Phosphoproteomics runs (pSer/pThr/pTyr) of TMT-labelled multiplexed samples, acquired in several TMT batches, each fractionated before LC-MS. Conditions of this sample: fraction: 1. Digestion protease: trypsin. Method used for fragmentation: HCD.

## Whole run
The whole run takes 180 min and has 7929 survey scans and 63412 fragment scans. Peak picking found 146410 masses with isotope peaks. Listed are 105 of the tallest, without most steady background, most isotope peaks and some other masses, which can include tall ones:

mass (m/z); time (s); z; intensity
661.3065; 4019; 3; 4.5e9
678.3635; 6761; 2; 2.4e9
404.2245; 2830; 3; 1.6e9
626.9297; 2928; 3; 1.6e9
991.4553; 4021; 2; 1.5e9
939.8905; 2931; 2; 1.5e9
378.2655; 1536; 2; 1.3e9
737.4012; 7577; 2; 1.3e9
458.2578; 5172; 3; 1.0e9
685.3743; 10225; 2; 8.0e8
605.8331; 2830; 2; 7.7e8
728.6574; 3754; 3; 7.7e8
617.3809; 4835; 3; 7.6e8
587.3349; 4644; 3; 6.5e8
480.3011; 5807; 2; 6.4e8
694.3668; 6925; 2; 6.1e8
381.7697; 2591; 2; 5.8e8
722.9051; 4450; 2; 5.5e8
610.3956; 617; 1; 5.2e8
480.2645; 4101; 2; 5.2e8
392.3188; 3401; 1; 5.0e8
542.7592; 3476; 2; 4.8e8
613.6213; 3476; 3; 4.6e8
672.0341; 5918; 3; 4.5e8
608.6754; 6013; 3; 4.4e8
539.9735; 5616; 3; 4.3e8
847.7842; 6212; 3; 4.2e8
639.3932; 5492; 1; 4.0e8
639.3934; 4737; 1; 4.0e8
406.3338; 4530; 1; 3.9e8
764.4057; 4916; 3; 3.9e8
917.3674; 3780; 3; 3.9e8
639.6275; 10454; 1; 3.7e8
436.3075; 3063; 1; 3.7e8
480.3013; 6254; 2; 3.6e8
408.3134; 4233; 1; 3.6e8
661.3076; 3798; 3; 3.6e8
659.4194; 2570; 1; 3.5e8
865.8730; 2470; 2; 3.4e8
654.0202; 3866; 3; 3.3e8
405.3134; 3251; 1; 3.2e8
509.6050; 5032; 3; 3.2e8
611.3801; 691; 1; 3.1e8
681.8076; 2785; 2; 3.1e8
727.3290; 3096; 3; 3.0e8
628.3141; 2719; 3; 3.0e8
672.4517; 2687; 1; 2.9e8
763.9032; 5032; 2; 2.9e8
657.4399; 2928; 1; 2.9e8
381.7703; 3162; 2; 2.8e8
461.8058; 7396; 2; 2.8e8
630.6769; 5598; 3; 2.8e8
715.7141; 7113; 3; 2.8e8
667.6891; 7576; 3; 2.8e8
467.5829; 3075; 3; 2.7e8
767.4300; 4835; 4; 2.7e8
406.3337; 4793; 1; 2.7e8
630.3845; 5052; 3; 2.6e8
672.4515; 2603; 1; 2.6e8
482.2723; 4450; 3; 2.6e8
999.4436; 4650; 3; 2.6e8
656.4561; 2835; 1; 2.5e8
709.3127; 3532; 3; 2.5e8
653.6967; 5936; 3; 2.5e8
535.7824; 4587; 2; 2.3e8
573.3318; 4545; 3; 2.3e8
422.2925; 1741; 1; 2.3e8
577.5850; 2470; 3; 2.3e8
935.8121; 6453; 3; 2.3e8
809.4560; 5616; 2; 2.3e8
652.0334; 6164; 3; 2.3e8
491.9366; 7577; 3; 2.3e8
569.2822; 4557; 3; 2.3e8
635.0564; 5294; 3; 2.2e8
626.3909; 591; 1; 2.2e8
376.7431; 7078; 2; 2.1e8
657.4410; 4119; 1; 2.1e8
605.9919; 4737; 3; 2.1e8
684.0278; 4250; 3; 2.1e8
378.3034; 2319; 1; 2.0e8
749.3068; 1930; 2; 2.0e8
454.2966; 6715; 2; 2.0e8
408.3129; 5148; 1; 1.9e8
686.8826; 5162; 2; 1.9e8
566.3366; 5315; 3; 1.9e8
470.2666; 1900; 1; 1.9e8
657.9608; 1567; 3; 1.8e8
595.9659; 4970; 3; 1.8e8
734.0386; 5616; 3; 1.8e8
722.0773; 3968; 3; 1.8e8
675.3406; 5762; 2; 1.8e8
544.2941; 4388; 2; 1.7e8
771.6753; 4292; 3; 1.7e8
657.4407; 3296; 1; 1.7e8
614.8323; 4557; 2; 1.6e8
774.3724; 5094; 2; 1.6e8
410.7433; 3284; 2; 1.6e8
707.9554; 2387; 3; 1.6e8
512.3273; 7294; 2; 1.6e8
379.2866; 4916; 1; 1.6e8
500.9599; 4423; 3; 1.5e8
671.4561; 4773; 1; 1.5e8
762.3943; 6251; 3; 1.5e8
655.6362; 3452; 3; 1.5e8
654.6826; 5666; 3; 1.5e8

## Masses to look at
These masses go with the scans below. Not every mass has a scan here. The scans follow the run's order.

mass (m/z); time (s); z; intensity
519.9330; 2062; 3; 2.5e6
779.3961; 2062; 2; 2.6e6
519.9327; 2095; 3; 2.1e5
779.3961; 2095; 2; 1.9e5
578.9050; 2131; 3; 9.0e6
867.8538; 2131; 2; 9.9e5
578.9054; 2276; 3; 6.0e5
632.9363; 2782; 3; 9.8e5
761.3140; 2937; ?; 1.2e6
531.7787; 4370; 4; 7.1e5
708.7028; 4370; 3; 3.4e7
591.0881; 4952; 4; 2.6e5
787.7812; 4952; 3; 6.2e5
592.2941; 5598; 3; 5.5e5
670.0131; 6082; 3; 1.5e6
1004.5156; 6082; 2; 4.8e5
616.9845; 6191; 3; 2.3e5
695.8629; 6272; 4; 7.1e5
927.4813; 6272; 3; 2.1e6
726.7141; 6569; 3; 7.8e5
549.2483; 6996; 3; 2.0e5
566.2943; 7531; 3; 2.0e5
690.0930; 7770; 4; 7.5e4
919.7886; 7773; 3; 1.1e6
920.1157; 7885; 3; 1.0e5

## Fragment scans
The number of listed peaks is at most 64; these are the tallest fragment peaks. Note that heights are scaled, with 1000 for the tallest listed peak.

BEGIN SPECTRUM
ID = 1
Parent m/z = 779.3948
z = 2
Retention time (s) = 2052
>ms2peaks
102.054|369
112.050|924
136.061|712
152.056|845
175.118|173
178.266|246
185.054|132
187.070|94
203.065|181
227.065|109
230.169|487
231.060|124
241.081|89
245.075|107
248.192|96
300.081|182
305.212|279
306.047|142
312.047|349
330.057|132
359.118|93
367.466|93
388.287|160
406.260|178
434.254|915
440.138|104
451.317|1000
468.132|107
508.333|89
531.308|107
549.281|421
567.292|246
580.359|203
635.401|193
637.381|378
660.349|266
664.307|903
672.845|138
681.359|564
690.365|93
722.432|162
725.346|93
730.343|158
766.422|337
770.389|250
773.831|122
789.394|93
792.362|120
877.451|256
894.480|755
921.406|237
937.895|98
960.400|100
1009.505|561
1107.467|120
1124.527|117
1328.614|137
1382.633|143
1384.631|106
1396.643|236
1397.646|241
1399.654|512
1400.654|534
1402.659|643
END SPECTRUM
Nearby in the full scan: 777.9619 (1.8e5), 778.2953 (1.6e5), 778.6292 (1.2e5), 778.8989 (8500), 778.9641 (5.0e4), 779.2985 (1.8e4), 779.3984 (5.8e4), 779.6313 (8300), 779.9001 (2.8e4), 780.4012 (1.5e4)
Peptide matches:
- (tmtpro)-EDDQEGEK(tmtpro) (99%)
Ion assignments:
102.05 → immonium E
305.21 → whole tag
359.12 → int. DDQ
406.26 → a1+
434.25 → b1+
451.32 → y1+
549.28 → b2+
580.36 → y2+
637.38 → y3+
664.31 → b3+
766.42 → y4+
770.39 → precursor-H2O++
792.36 → b4+
877.45 → y5-NH3+
894.48 → y5+
921.41 → b5+
1009.51 → y6+
1107.47 → b7+
1124.53 → y7+

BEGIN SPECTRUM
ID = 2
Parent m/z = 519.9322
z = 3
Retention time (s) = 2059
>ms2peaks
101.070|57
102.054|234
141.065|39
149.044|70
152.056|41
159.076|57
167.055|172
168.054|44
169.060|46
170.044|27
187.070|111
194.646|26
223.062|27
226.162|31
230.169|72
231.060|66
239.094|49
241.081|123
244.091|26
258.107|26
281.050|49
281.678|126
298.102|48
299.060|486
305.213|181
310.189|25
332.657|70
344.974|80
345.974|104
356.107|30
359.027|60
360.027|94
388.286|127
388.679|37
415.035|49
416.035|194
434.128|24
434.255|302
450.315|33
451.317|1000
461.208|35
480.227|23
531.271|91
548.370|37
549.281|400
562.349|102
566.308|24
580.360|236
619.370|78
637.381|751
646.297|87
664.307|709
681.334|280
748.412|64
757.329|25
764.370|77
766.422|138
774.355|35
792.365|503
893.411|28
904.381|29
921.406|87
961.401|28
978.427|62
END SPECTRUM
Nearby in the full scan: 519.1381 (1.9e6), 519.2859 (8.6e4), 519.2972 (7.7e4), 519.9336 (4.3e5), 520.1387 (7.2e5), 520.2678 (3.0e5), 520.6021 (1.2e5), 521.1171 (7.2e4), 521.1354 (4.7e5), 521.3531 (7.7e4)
The same neutral mass as scan 1, in a different charge state and at about the same time. The peaks in common include that scan's b2+, b3+, b4+, b5+, y1+, y2+, y3+ and y4+.
Peptide matches:
- (tmtpro)-EDDQEGEK(tmtpro) (99%)
Ion assignments:
101.07 → immonium Q
102.05 → immonium E
159.08 → int. EG-CO
169.06 → int. EG-H2O
187.07 → int. EG
226.16 → y1++
231.06 → int. DD
244.09 → int. DQ
258.11 → int. QE
281.68 → y2-H2O++
305.21 → whole tag
310.19 → y3-H2O++
434.26 → b1+
451.32 → y1+
531.27 → b2-H2O+
549.28 → b2+
562.35 → y2-H2O+
580.36 → y2+
619.37 → y3-H2O+
637.38 → y3+
646.30 → b3-H2O+
664.31 → b3+
748.41 → y4-H2O+
764.37 → a4+
766.42 → y4+
774.36 → b4-H2O+
792.37 → b4+
893.41 → a5+
904.38 → b5-NH3+
921.41 → b5+
961.40 → b6-NH3+
978.43 → b6+

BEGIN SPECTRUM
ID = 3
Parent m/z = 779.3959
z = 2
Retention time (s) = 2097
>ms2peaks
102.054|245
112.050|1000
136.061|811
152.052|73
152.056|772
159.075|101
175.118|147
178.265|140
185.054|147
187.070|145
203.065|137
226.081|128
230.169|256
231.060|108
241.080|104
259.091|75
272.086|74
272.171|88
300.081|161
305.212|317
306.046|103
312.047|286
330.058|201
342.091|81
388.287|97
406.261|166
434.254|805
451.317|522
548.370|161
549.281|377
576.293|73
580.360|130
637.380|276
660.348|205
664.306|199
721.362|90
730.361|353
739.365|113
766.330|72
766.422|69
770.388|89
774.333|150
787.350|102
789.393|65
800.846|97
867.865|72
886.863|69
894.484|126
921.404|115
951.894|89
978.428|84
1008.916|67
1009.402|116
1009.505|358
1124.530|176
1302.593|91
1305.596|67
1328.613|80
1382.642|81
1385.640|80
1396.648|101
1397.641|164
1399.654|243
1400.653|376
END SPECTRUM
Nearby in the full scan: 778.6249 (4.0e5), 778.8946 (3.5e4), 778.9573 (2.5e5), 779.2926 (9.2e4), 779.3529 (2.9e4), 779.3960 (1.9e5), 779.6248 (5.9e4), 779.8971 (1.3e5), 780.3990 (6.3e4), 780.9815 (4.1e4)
The same precursor as scan 1. Recurring here: that scan's b5+, y1+, y2+, y3+, y4+, y5+, y6+ and y7+.
Peptide matches:
- (tmtpro)-EDDQEGEK(tmtpro) (99%)
Ion assignments:
102.05 → immonium E
305.21 → whole tag
406.26 → a1+
434.25 → b1+
451.32 → y1+
549.28 → b2+
580.36 → y2+
637.38 → y3+
664.31 → b3+
766.42 → y4+
770.39 → precursor-H2O++
894.48 → y5+
921.40 → b5+
978.43 → b6+
1009.51 → y6+
1124.53 → y7+

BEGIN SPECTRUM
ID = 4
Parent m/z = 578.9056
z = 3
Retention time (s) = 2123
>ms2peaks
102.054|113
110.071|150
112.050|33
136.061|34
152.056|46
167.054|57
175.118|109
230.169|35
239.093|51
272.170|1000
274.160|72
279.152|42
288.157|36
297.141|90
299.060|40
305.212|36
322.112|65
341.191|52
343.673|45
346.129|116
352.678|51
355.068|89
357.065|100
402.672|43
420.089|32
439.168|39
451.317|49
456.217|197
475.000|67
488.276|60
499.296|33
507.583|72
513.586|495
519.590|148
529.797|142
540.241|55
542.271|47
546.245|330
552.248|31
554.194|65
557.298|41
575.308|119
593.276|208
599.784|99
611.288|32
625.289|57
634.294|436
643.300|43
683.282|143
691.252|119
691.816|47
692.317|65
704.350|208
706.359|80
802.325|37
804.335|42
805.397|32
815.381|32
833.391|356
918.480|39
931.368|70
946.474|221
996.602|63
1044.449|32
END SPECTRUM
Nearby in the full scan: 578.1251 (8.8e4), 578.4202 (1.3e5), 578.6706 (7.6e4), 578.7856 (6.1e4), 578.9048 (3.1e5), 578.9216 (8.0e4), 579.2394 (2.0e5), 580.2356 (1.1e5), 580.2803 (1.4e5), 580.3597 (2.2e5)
Peptide matches:
- (tmtpro)-GGS(ph)SEELHDS(ph)PR (70%)
- (tmtpro)-GGSS(ph)EELHDS(ph)PR (25%)
Ion assignments, assuming the first:
102.05 → immonium E
110.07 → immonium H
175.12 → y1+
272.17 → y2+
297.14 → y5-H3PO4++
305.21 → whole tag
341.19 → y3-H3PO4+
346.13 → y5++
402.67 → y6++
420.09 → int. HDS(ph)
439.17 → y3+
456.22 → y4-H3PO4+
488.28 → b3-H3PO4+
542.27 → b8-H3PO4++
546.25 → precursor-H3PO4+++
554.19 → y4+
575.31 → b4-H3PO4+
593.28 → y5-H3PO4+
599.78 → b9-H3PO4++
683.28 → b10-H3PO4++
691.25 → y5+
704.35 → b5-H3PO4+
706.36 → y6-H3PO4+
802.33 → b5+
804.34 → y6+
833.39 → b6-H3PO4+
931.37 → b6+
946.47 → b7-H3PO4+
1044.45 → b7+

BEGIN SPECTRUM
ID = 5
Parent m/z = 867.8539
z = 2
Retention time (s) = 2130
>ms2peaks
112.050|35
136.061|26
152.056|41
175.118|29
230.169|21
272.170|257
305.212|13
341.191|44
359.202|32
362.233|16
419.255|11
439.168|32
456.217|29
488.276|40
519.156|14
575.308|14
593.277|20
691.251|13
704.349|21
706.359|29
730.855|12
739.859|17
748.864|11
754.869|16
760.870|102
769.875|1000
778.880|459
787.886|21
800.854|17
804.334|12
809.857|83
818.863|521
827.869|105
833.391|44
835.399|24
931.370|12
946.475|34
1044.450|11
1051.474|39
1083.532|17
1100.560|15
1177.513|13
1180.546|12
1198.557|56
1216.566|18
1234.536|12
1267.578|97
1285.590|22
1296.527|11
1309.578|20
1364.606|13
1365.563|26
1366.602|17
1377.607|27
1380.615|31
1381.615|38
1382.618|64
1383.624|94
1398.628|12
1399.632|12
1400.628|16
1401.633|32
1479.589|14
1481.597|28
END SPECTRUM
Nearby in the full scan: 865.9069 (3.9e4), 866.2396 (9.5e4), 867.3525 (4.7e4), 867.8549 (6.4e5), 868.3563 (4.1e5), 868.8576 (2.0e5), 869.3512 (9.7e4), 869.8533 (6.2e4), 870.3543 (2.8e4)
Peptide matches:
- (tmtpro)-GGS(ph)SEELHDS(ph)PR (98%)
Ion assignments:
175.12 → y1+
272.17 → y2+
305.21 → whole tag
341.19 → y3-H3PO4+
362.23 → b1+
419.26 → b2+
439.17 → y3+
456.22 → y4-H3PO4+
488.28 → b3-H3PO4+
575.31 → b4-H3PO4+
593.28 → y5-H3PO4+
691.25 → y5+
704.35 → b5-H3PO4+
706.36 → y6-H3PO4+
804.33 → y6+
818.86 → precursor-H3PO4++
833.39 → b6-H3PO4+
835.40 → y7-H3PO4+
931.37 → b6+
946.48 → b7-H3PO4+
1044.45 → b7+
1051.47 → y9-H3PO4+
1083.53 → b8-H3PO4+
1198.56 → b9-H3PO4+
1296.53 → b9+
1365.56 → b10-H3PO4+

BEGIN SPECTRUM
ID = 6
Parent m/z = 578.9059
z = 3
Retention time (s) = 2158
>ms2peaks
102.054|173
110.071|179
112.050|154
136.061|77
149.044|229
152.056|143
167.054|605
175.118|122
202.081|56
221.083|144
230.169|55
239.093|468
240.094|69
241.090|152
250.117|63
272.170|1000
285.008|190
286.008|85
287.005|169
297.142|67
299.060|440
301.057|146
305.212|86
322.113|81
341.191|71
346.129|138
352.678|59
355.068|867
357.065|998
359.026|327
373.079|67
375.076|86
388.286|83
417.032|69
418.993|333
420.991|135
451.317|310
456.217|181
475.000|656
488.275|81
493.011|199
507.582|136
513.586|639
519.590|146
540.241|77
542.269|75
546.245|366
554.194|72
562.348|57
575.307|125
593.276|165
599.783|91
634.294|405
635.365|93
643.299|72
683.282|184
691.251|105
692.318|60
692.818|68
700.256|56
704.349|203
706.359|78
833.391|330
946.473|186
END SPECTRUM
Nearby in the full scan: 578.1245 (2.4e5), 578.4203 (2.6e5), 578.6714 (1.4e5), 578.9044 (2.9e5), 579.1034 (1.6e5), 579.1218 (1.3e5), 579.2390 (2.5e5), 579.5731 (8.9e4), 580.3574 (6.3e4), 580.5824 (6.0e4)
Same neutral mass as scan 5, in a different charge state and at about the same time. The peaks in common include scan 5's y1+, y2+ and y5+.
Peptide matches:
- (tmtpro)-GGS(ph)SEELHDS(ph)PR (60%)
- (tmtpro)-GGSS(ph)EELHDS(ph)PR (35%)
Ion assignments, assuming the first:
102.05 → immonium E
110.07 → immonium H
175.12 → y1+
272.17 → y2+
297.14 → y5-H3PO4++
305.21 → whole tag
341.19 → y3-H3PO4+
346.13 → y5++
456.22 → y4-H3PO4+
488.28 → b3-H3PO4+
542.27 → b8-H3PO4++
546.25 → precursor-H3PO4+++
554.19 → y4+
575.31 → b4-H3PO4+
593.28 → y5-H3PO4+
599.78 → b9-H3PO4++
683.28 → b10-H3PO4++
691.25 → y5+
704.35 → b5-H3PO4+
706.36 → y6-H3PO4+
833.39 → b6-H3PO4+
946.47 → b7-H3PO4+

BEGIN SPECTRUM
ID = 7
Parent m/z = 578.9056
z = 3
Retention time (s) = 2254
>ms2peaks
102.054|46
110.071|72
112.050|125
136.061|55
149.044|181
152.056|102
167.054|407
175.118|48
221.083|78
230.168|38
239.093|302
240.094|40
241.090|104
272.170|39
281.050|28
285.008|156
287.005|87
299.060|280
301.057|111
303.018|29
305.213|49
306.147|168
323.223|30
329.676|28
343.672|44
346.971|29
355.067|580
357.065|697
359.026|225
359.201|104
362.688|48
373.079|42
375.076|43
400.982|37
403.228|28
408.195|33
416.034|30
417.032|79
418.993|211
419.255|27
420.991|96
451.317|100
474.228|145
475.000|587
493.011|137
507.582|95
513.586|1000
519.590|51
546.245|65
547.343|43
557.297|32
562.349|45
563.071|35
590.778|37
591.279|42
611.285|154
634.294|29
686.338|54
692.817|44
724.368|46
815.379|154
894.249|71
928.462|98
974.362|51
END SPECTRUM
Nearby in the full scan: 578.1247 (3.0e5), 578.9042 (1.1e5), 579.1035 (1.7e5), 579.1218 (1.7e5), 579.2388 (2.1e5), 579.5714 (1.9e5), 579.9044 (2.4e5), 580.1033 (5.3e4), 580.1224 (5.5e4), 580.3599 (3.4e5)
The same neutral mass as scan 5, at another charge, but 2 min later. A modification may sit on another residue here, which would move the fragments between the two sites. The peaks in common include that scan's b2+, y1+ and y2+.
Peptide matches:
- (tmtpro)-GGS(ph)S(ph)EELHDSPR (60%)
Ion assignments:
102.05 → immonium E
110.07 → immonium H
175.12 → y1+
272.17 → y2+
305.21 → whole tag
306.15 → y5++
359.20 → y3+
362.69 → y6++
419.26 → b2+
474.23 → y4+
546.25 → precursor-H3PO4+++
611.29 → y5+
724.37 → y6+

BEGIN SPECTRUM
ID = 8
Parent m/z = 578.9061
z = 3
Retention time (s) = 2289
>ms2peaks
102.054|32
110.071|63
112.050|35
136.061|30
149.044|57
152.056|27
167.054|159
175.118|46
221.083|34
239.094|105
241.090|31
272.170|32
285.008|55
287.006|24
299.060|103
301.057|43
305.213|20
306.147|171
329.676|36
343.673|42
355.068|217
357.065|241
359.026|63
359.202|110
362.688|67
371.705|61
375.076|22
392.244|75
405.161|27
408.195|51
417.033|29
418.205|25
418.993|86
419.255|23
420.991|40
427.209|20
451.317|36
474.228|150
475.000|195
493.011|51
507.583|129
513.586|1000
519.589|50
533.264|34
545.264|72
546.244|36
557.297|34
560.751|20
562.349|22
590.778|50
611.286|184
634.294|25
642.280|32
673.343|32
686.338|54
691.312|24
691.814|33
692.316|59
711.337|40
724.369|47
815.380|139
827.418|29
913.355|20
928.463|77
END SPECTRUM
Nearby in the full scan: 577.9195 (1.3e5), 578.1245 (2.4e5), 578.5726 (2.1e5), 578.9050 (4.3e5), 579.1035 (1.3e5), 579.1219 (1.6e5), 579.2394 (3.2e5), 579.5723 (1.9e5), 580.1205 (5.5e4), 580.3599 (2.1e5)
The same neutral mass as scan 5, in a different charge state, but 3 min later. A modification may sit on another residue here, which would move the fragments between the two sites. Shared peaks include that scan's b2+, y1+ and y2+.
Peptide matches:
- (tmtpro)-GGS(ph)S(ph)EELHDSPR (90%)
Ion assignments:
102.05 → immonium E
110.07 → immonium H
175.12 → y1+
272.17 → y2+
305.21 → whole tag
306.15 → y5++
359.20 → y3+
362.69 → y6++
418.21 → y7-H2O++
419.26 → b2+
427.21 → y7++
474.23 → y4+
546.24 → precursor-H3PO4+++
611.29 → y5+
724.37 → y6+
913.36 → b6-H3PO4+

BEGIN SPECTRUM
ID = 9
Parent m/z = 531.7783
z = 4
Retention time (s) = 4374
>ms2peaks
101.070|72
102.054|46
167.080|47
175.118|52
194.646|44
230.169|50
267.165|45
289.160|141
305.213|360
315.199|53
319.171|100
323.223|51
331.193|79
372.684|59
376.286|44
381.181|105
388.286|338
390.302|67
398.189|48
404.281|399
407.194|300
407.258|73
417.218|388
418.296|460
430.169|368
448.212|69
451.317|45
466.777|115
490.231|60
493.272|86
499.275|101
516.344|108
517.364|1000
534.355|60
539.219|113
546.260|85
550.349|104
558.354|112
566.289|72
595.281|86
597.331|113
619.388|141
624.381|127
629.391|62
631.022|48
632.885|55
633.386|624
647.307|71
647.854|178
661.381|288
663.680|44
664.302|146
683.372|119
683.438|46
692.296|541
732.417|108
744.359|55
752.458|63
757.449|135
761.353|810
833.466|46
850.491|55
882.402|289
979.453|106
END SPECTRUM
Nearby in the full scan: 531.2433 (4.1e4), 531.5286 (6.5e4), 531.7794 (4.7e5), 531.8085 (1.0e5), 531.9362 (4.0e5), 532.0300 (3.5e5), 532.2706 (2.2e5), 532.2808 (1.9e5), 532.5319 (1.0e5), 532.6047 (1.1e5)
Peptide matches:
- (tmtpro)-VEQATK(tmtpro)PS(ph)FESGR (99%)
Ion assignments:
101.07 → immonium Q
102.05 → immonium E
175.12 → y1+
305.21 → whole tag
319.17 → y3+
376.29 → a1+
381.18 → y7-H3PO4++
404.28 → b1+
430.17 → y7++
448.21 → y4+
595.28 → y5+
597.33 → y8-H3PO4++
624.38 → b6-H2O++
633.39 → b6++
647.85 → y9-H3PO4++
661.38 → b3+
664.30 → y6-H3PO4+
683.37 → y10-H3PO4++
732.42 → b4+
761.35 → y7-H3PO4+
833.47 → b5+

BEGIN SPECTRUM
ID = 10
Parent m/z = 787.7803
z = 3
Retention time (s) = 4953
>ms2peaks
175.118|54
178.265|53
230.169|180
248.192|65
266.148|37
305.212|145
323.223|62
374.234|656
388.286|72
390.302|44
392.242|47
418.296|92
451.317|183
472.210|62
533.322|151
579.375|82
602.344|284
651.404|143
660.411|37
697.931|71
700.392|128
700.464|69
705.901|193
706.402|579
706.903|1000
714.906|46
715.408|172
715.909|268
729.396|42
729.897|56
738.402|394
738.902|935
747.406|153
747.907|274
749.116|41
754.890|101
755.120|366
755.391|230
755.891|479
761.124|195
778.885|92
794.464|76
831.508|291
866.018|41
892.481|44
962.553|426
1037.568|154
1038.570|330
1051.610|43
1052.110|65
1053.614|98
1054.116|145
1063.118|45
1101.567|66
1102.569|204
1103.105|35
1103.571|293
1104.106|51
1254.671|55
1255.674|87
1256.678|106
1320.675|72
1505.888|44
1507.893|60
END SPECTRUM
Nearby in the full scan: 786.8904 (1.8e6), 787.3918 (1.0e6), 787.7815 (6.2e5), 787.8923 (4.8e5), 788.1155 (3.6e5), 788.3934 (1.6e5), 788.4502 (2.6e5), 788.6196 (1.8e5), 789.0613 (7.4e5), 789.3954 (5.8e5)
Peptide matches:
- (tmtpro)-IDS(ph)PGLK(tmtpro)PASQQK(tmtpro) (99%)
Ion assignments:
305.21 → whole tag
390.30 → a1+
418.30 → b1+
451.32 → y1+
533.32 → b2+
579.38 → y2+
602.34 → b3-H3PO4+
651.40 → b7-H3PO4++
697.93 → y7++
700.39 → b7++
700.46 → int. PGLK(tmtpro)
755.12 → precursor-H3PO4+++
794.46 → y4+
831.51 → y10++
866.02 → y11-H3PO4++
962.55 → y6+

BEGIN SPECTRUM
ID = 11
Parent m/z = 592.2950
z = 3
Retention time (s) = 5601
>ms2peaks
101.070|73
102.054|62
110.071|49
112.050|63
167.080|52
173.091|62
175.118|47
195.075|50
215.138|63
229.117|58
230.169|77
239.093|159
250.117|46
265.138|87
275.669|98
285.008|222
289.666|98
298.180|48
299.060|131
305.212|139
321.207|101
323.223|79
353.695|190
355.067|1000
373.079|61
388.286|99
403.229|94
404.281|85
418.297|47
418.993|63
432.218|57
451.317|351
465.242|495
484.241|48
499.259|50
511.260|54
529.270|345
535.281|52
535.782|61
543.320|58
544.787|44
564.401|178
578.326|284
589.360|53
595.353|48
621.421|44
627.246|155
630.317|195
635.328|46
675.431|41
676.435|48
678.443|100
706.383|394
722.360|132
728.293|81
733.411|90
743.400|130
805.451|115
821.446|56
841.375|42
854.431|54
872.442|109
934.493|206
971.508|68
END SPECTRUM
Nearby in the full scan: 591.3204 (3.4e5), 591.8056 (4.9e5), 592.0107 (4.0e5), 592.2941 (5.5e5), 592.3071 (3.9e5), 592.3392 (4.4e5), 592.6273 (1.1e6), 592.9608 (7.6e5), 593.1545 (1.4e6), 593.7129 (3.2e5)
Peptide matches:
- (tmtpro)-C(cam)IQVEITPTSS(ph)R (45%)
- (tmtpro)-C(cam)IQVEITPTS(ph)SR (35%)
- (tmtpro)-C(cam)IQVEITPT(ph)SSR (15%)
Ion assignments, assuming the first:
101.07 → immonium Q
102.05 → immonium E
175.12 → y1+
265.14 → y5-H3PO4++
305.21 → whole tag
432.22 → y4-H3PO4+
465.24 → b1+
529.27 → y5-H3PO4+
578.33 → b2+
627.25 → y5+
630.32 → y6-H3PO4+
706.38 → b3+
728.29 → y6+
743.40 → y7-H3PO4+
805.45 → b4+
841.38 → y7+
872.44 → y8-H3PO4+
934.49 → b5+
971.51 → y9-H3PO4+

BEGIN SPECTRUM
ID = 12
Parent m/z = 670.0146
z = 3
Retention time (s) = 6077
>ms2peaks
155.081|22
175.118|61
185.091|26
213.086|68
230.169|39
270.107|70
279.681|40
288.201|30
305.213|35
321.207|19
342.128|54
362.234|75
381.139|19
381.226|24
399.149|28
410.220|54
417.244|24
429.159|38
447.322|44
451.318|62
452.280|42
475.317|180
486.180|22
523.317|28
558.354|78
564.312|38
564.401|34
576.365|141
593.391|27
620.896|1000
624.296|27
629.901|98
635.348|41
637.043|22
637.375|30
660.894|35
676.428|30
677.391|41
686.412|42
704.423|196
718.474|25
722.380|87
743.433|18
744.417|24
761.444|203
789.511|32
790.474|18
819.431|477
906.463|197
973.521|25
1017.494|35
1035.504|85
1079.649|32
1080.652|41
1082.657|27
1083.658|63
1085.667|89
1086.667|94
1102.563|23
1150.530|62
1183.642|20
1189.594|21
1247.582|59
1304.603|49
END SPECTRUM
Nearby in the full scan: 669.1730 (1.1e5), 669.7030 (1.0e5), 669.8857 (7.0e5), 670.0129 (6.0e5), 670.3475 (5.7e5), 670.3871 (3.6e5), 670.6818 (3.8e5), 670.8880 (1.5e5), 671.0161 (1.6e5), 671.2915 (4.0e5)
Peptide matches:
- (tmtpro)-GITQGPDESPSAFLER (99%)
Ion assignments:
155.08 → int. GP
175.12 → y1+
185.09 → int. SP
213.09 → int. PD
270.11 → int. GPD
305.21 → whole tag
342.13 → int. PDE
362.23 → b1+
399.15 → int. GPDE
410.22 → y7++
417.24 → y3+
429.16 → int. PDES
447.32 → a2+
475.32 → b2+
558.35 → b3-H2O+
564.31 → y4+
576.37 → b3+
624.30 → y11++
635.35 → y5+
676.43 → a4+
686.41 → b4-H2O+
704.42 → b4+
722.38 → y6+
743.43 → b5-H2O+
744.42 → b5-NH3+
761.44 → b5+
819.43 → y7+
906.46 → y8+
973.52 → b7+
1017.49 → y9-H2O+
1035.50 → y9+
1102.56 → b8+
1150.53 → y10+
1189.59 → b9+
1247.58 → y11+
1304.60 → y12+

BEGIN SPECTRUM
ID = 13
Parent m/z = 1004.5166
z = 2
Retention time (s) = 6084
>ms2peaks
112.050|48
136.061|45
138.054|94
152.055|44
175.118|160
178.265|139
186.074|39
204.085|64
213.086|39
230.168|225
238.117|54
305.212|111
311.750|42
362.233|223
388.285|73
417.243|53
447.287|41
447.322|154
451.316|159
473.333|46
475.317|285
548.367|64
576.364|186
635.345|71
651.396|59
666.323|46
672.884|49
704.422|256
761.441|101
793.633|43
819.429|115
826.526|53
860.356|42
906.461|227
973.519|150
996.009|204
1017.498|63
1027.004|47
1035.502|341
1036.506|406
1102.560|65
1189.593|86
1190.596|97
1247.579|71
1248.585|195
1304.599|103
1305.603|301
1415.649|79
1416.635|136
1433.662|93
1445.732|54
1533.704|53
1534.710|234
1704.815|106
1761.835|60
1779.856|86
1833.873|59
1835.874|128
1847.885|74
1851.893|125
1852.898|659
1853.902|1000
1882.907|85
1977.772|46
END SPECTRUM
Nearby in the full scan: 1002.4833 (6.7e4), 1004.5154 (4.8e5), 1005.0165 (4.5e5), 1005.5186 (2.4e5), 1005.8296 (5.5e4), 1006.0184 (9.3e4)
The same neutral mass as scan 12, at another charge and at about the same time. Recurring here: that scan's y1+, y3+, y5+, y7+, y8+, y9+, y11+ and y12+.
Peptide matches:
- (tmtpro)-GITQGPDESPSAFLER (99%)
Ion assignments:
175.12 → y1+
305.21 → whole tag
362.23 → b1+
417.24 → y3+
447.32 → a2+
475.32 → b2+
548.37 → a3+
576.36 → b3+
635.35 → y5+
704.42 → b4+
761.44 → b5+
819.43 → y7+
906.46 → y8+
973.52 → b7+
1017.50 → y9-H2O+
1035.50 → y9+
1036.51 → y9+ isotope
1102.56 → b8+
1189.59 → b9+
1190.60 → b9+ isotope
1247.58 → y11+
1304.60 → y12+
1533.70 → y14+

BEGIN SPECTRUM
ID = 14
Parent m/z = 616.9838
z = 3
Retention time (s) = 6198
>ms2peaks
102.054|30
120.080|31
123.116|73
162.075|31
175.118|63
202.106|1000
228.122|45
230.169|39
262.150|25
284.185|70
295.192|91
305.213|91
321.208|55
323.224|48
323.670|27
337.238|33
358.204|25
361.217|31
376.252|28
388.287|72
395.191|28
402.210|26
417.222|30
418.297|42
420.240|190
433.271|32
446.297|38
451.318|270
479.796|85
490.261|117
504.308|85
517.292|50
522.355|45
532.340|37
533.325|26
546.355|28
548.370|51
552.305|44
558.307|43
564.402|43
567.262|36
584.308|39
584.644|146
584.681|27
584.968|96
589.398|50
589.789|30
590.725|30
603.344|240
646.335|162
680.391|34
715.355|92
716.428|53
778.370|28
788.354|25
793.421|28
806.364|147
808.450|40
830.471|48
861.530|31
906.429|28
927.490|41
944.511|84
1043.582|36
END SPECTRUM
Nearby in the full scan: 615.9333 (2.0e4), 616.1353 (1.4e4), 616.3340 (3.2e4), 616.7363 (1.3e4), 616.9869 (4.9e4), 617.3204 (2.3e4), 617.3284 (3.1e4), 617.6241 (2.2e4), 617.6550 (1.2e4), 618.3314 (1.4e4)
Peptide matches:
- (tmtpro)-DPEC(cam)VNNLLEVSR (99%)
Ion assignments:
102.05 → immonium E
175.12 → y1+
262.15 → y2+
305.21 → whole tag
361.22 → y3+
420.24 → b1+
490.26 → y4+
517.29 → b2+
603.34 → y5+
646.34 → b3+
715.36 → y12++
716.43 → y6+
778.37 → a4+
788.35 → b4-H2O+
806.36 → b4+
830.47 → y7+
927.49 → y8-NH3+
944.51 → y8+
1043.58 → y9+

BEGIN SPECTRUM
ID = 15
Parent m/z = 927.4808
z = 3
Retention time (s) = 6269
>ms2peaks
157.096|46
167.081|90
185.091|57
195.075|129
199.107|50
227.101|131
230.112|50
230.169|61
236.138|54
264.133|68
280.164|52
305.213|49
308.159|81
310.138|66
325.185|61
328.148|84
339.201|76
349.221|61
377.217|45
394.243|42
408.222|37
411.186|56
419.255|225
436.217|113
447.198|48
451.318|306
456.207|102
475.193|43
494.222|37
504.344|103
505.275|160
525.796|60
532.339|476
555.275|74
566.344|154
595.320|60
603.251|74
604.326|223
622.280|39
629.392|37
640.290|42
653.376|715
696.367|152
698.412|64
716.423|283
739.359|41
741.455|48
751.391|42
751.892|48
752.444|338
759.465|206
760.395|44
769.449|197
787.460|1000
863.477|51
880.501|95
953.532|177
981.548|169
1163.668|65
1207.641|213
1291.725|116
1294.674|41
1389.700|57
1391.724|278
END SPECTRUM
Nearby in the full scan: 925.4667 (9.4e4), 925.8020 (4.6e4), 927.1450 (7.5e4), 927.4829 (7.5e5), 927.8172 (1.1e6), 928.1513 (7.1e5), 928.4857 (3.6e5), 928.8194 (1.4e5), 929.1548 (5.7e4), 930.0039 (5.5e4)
Peptide matches:
- (tmtpro)-NLPSAPS(ph)PLQPSPETQVSDK(tmtpro) (98%)
Ion assignments:
157.10 → int. PS-CO
167.08 → int. PS-H2O
185.09 → int. PS
199.11 → int. PE-CO
227.10 → int. PE
230.11 → int. TQ
305.21 → whole tag
310.14 → int. PET-H2O
328.15 → int. PET
339.20 → int. PLQ
411.19 → int. PSPE
419.26 → b1+
451.32 → y1+
456.21 → int. PETQ
475.19 → int. PS(ph)PL
504.34 → a2+
532.34 → b2+
555.28 → int. PETQV
566.34 → y2+
595.32 → y8-H2O++
603.25 → int. PS(ph)PLQ
604.33 → y8++
629.39 → b3+
640.29 → int. PSPETQ
653.38 → y3+
696.37 → y10++
698.41 → b4-H2O+
716.42 → b4+
751.39 → y11-H2O++
751.89 → y11-H2O++ isotope
752.44 → y4+
759.47 → a5+
760.40 → y11++
769.45 → b5-H2O+
787.46 → b5+
863.48 → y5-NH3+
880.50 → y5+
953.53 → b7-H3PO4+
981.55 → y6+
1163.67 → b9-H3PO4+
1207.64 → y8+
1291.73 → b10-H3PO4+
1294.67 → y9+
1389.70 → b10+
1391.72 → y10+

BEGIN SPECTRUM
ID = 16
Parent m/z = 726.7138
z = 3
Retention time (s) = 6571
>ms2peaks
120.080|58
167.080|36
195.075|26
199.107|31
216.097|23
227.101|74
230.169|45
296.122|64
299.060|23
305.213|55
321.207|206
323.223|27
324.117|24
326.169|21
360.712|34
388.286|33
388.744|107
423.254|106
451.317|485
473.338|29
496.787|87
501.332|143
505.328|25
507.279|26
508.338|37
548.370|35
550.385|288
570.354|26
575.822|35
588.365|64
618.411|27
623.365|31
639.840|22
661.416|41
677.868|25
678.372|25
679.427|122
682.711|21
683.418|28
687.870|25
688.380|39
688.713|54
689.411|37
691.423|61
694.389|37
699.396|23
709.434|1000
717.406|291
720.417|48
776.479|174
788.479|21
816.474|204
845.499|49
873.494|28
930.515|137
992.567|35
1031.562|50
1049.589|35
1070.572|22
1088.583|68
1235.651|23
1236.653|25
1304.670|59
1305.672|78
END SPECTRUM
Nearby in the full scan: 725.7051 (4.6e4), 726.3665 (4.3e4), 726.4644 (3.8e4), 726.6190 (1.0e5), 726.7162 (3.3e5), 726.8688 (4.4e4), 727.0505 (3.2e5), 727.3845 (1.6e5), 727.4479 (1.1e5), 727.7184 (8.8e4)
Peptide matches:
- (tmtpro)-PVSEVNTGFS(ph)PEVK(tmtpro) (99%)
Ion assignments:
120.08 → immonium F
199.11 → int. PE-CO
216.10 → int. NT
227.10 → int. PE
305.21 → whole tag
326.17 → int. PEV
388.74 → y4++
423.25 → y5-H3PO4++
451.32 → y1+
473.34 → a2+
496.79 → y6-H3PO4++
501.33 → b2+
550.39 → y2+
570.35 → b3-H2O+
575.82 → y8-H3PO4++
588.37 → b3+
661.42 → y3-H2O+
679.43 → y3+
689.41 → a4+
699.40 → b4-H2O+
717.41 → b4+
776.48 → y4+
788.48 → a5+
816.47 → b5+
845.50 → y5-H3PO4+
930.52 → b6+
992.57 → y6-H3PO4+
1031.56 → b7+
1049.59 → y7-H3PO4+
1070.57 → b8-H2O+
1088.58 → b8+
1235.65 → b9+
1236.65 → b9+ isotope
1304.67 → b10-H3PO4+
1305.67 → b10-H3PO4+ isotope

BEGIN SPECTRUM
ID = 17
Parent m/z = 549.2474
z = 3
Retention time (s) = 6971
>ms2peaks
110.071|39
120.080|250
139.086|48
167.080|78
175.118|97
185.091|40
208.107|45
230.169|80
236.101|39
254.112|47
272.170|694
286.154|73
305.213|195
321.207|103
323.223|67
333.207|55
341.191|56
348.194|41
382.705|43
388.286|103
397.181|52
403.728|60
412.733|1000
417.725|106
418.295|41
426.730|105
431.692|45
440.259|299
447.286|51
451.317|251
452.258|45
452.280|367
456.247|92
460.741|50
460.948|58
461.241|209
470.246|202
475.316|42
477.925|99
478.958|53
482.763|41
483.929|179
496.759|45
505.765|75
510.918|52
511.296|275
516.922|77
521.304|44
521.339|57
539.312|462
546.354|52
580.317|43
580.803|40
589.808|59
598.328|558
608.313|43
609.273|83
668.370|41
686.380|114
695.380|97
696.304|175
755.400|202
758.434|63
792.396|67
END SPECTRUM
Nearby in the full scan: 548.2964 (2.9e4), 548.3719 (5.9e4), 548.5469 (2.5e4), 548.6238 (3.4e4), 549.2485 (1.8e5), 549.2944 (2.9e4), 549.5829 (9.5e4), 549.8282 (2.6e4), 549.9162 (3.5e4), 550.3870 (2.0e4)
Peptide matches:
- (tmtpro)-FSFS(ph)PSAVS(ph)PR (99%)
Ion assignments:
120.08 → immonium F
167.08 → int. PS-H2O
175.12 → y1+
185.09 → int. PS
272.17 → y2+
305.21 → whole tag
341.19 → y3-H3PO4+
348.19 → y7-H3PO4++
397.18 → y7++
431.69 → y8-H3PO4++
440.26 → y4-H3PO4+
452.28 → b1+
511.30 → y5-H3PO4+
521.30 → b2-H2O+
539.31 → b2+
598.33 → y6-H3PO4+
609.27 → y5+
668.37 → b3-H2O+
686.38 → b3+
695.38 → y7-H3PO4+
696.30 → y6+
755.40 → b4-H3PO4+

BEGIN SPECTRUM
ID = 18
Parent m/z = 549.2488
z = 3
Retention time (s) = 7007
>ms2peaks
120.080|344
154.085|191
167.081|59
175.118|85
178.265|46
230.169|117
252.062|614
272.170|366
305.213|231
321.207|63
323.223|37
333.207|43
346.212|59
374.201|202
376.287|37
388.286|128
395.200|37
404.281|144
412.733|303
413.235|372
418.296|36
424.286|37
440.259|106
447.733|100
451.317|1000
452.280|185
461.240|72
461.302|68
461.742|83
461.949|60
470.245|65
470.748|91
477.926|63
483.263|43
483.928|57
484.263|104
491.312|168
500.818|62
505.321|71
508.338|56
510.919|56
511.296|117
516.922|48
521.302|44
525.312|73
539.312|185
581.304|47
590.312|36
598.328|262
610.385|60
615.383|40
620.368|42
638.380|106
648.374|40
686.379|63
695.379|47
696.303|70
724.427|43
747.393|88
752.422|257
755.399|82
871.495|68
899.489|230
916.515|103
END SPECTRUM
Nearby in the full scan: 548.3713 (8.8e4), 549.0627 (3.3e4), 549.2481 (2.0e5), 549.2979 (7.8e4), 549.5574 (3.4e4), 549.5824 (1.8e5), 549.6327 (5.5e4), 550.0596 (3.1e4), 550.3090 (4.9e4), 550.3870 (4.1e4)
Same precursor as scan 17. Recurring here: that scan's b1+, b2+, b3+, y1+, y2+ and y6+.
Peptide matches:
- (tmtpro)-FSFS(ph)PSAVS(ph)PR (98%)
Ion assignments:
120.08 → immonium F
175.12 → y1+
272.17 → y2+
305.21 → whole tag
424.29 → a1+
440.26 → y4-H3PO4+
452.28 → b1+
511.30 → y5-H3PO4+
521.30 → b2-H2O+
539.31 → b2+
598.33 → y6-H3PO4+
686.38 → b3+
695.38 → y7-H3PO4+
696.30 → y6+
755.40 → b4-H3PO4+

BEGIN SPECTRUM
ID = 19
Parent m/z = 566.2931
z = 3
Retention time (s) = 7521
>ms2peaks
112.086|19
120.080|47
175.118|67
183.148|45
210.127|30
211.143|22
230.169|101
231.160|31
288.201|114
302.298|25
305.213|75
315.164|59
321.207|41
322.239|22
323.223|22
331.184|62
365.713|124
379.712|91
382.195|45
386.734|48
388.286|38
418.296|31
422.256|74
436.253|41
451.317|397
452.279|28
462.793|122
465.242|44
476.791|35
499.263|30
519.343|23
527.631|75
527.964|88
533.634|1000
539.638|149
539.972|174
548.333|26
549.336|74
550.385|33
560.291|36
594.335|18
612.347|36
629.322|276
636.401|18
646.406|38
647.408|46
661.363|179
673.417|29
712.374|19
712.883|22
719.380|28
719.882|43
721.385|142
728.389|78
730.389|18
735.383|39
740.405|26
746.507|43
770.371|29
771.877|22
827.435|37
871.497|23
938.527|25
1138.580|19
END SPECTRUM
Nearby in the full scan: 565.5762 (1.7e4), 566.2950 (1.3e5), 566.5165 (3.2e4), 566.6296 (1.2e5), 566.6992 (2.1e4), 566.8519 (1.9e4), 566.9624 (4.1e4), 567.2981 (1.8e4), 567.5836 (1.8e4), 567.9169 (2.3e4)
Peptide matches:
- (tmtpro)-C(cam)LT(ph)PLVPEDLR (99%)
Ion assignments:
112.09 → immonium R-NH3
175.12 → y1+
288.20 → y2+
305.21 → whole tag
315.16 → y5++
465.24 → b1+
533.63 → precursor-H3PO4+++
560.29 → precursor-H2O+++
629.32 → y5+
661.36 → b3-H3PO4+
728.39 → y6+
871.50 → b5-H3PO4+
938.53 → y8+

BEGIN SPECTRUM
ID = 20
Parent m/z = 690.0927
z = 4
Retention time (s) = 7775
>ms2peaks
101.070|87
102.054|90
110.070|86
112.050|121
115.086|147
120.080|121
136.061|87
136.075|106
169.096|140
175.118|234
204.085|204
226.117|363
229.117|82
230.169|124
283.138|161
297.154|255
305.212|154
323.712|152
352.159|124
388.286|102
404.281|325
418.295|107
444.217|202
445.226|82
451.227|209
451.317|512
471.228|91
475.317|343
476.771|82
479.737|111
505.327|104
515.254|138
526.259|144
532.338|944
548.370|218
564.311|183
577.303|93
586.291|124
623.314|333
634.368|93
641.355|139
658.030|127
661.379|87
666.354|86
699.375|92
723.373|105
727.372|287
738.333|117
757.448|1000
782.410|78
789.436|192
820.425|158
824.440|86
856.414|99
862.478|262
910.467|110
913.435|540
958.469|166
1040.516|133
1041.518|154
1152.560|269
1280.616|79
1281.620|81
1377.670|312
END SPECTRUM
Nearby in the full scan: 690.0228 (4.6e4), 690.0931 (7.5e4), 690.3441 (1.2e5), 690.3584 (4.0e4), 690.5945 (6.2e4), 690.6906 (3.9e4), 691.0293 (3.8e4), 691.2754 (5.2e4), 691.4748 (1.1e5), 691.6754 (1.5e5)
Peptide matches:
- (tmtpro)-VAGPQPAQTGAPQGS(ph)LGEYLFER (98%)
Ion assignments:
101.07 → immonium Q
102.05 → immonium E
120.08 → immonium F
136.08 → immonium Y
169.10 → int. PA
175.12 → y1+
226.12 → y3++
283.14 → int. GPQ
297.15 → int. QPA
305.21 → whole tag
404.28 → b1+
451.23 → y3+
475.32 → b2+
526.26 → int. PAQTGA
532.34 → b3+
564.31 → y4+
623.31 → int. PQPAQT
727.37 → y5+
738.33 → y12++
757.45 → b5+
856.41 → y6+
913.44 → y7+
1152.56 → y10-H3PO4+
1280.62 → y11-H3PO4+
1281.62 → y11-H3PO4+ isotope
1377.67 → y12-H3PO4+

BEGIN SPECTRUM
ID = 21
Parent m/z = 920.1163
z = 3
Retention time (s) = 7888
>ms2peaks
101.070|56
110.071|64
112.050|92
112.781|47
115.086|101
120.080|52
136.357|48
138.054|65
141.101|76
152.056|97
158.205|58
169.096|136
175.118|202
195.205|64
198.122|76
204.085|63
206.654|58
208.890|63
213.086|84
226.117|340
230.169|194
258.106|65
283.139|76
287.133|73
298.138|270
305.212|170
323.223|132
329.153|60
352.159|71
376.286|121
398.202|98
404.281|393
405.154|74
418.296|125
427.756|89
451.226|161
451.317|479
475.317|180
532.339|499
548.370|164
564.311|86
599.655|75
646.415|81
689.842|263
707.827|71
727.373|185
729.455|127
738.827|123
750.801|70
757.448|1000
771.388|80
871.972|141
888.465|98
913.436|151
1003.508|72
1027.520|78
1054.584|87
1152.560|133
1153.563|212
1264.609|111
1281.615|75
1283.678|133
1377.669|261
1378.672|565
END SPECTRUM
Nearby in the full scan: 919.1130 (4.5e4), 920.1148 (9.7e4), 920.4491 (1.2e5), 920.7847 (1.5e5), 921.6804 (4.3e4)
Against scan 20, this peptide measures about 0.99 Da heavier. Recurring here: that scan's b3+, b5+, y1+, y3+, y3++, y4+, y5+ and y7+.
Peptide matches:
- (tmtpro)-VAGPQPAQ(deam)T(ph)GAPQGSLGEYLFER (70%)
- (tmtpro)-VAGPQPAQTGAPQGS(ph)LGEYLFER isolated at M+1 (15%)
Ion assignments, assuming the first:
101.07 → immonium Q
120.08 → immonium F
141.10 → int. PA-CO
169.10 → int. PA
175.12 → y1+
226.12 → y3++
283.14 → int. GPQ
287.13 → y2-NH3+
298.14 → int. PAQ(deam)
305.21 → whole tag
376.29 → a1+
404.28 → b1+
451.23 → y3+
475.32 → b2+
532.34 → b3+
564.31 → y4+
727.37 → y5+
729.46 → a5+
757.45 → b5+
913.44 → y7+
1054.58 → b8+
1152.56 → y10-H2O+
1377.67 → y12-H2O+

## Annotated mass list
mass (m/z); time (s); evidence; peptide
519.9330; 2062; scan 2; (tmtpro)-EDDQEGEK(tmtpro)
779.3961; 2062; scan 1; (tmtpro)-EDDQEGEK(tmtpro)
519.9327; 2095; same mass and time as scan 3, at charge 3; (tmtpro)-EDDQEGEK(tmtpro)
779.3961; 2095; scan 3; (tmtpro)-EDDQEGEK(tmtpro)
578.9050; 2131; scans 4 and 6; (tmtpro)-GGS(ph)SEELHDS(ph)PR (site uncertain)
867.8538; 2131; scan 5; (tmtpro)-GGS(ph)SEELHDS(ph)PR
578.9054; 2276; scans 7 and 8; (tmtpro)-GGS(ph)S(ph)EELHDSPR
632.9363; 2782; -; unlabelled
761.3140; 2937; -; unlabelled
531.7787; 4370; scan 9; (tmtpro)-VEQATK(tmtpro)PS(ph)FESGR
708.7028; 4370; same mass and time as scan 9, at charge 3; (tmtpro)-VEQATK(tmtpro)PS(ph)FESGR
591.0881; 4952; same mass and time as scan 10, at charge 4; (tmtpro)-IDS(ph)PGLK(tmtpro)PASQQK(tmtpro)
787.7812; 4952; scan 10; (tmtpro)-IDS(ph)PGLK(tmtpro)PASQQK(tmtpro)
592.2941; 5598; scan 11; (tmtpro)-C(cam)IQVEITPTSS(ph)R (site uncertain)
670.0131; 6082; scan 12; (tmtpro)-GITQGPDESPSAFLER
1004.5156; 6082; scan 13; (tmtpro)-GITQGPDESPSAFLER
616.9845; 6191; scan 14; (tmtpro)-DPEC(cam)VNNLLEVSR
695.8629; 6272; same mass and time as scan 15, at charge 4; (tmtpro)-NLPSAPS(ph)PLQPSPETQVSDK(tmtpro)
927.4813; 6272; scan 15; (tmtpro)-NLPSAPS(ph)PLQPSPETQVSDK(tmtpro)
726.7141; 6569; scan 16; (tmtpro)-PVSEVNTGFS(ph)PEVK(tmtpro)
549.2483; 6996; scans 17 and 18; (tmtpro)-FSFS(ph)PSAVS(ph)PR
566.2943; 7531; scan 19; (tmtpro)-C(cam)LT(ph)PLVPEDLR
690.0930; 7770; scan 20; (tmtpro)-VAGPQPAQTGAPQGS(ph)LGEYLFER
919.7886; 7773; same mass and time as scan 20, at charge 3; (tmtpro)-VAGPQPAQTGAPQGS(ph)LGEYLFER
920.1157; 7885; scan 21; (tmtpro)-VAGPQPAQ(deam)T(ph)GAPQGSLGEYLFER (modification uncertain)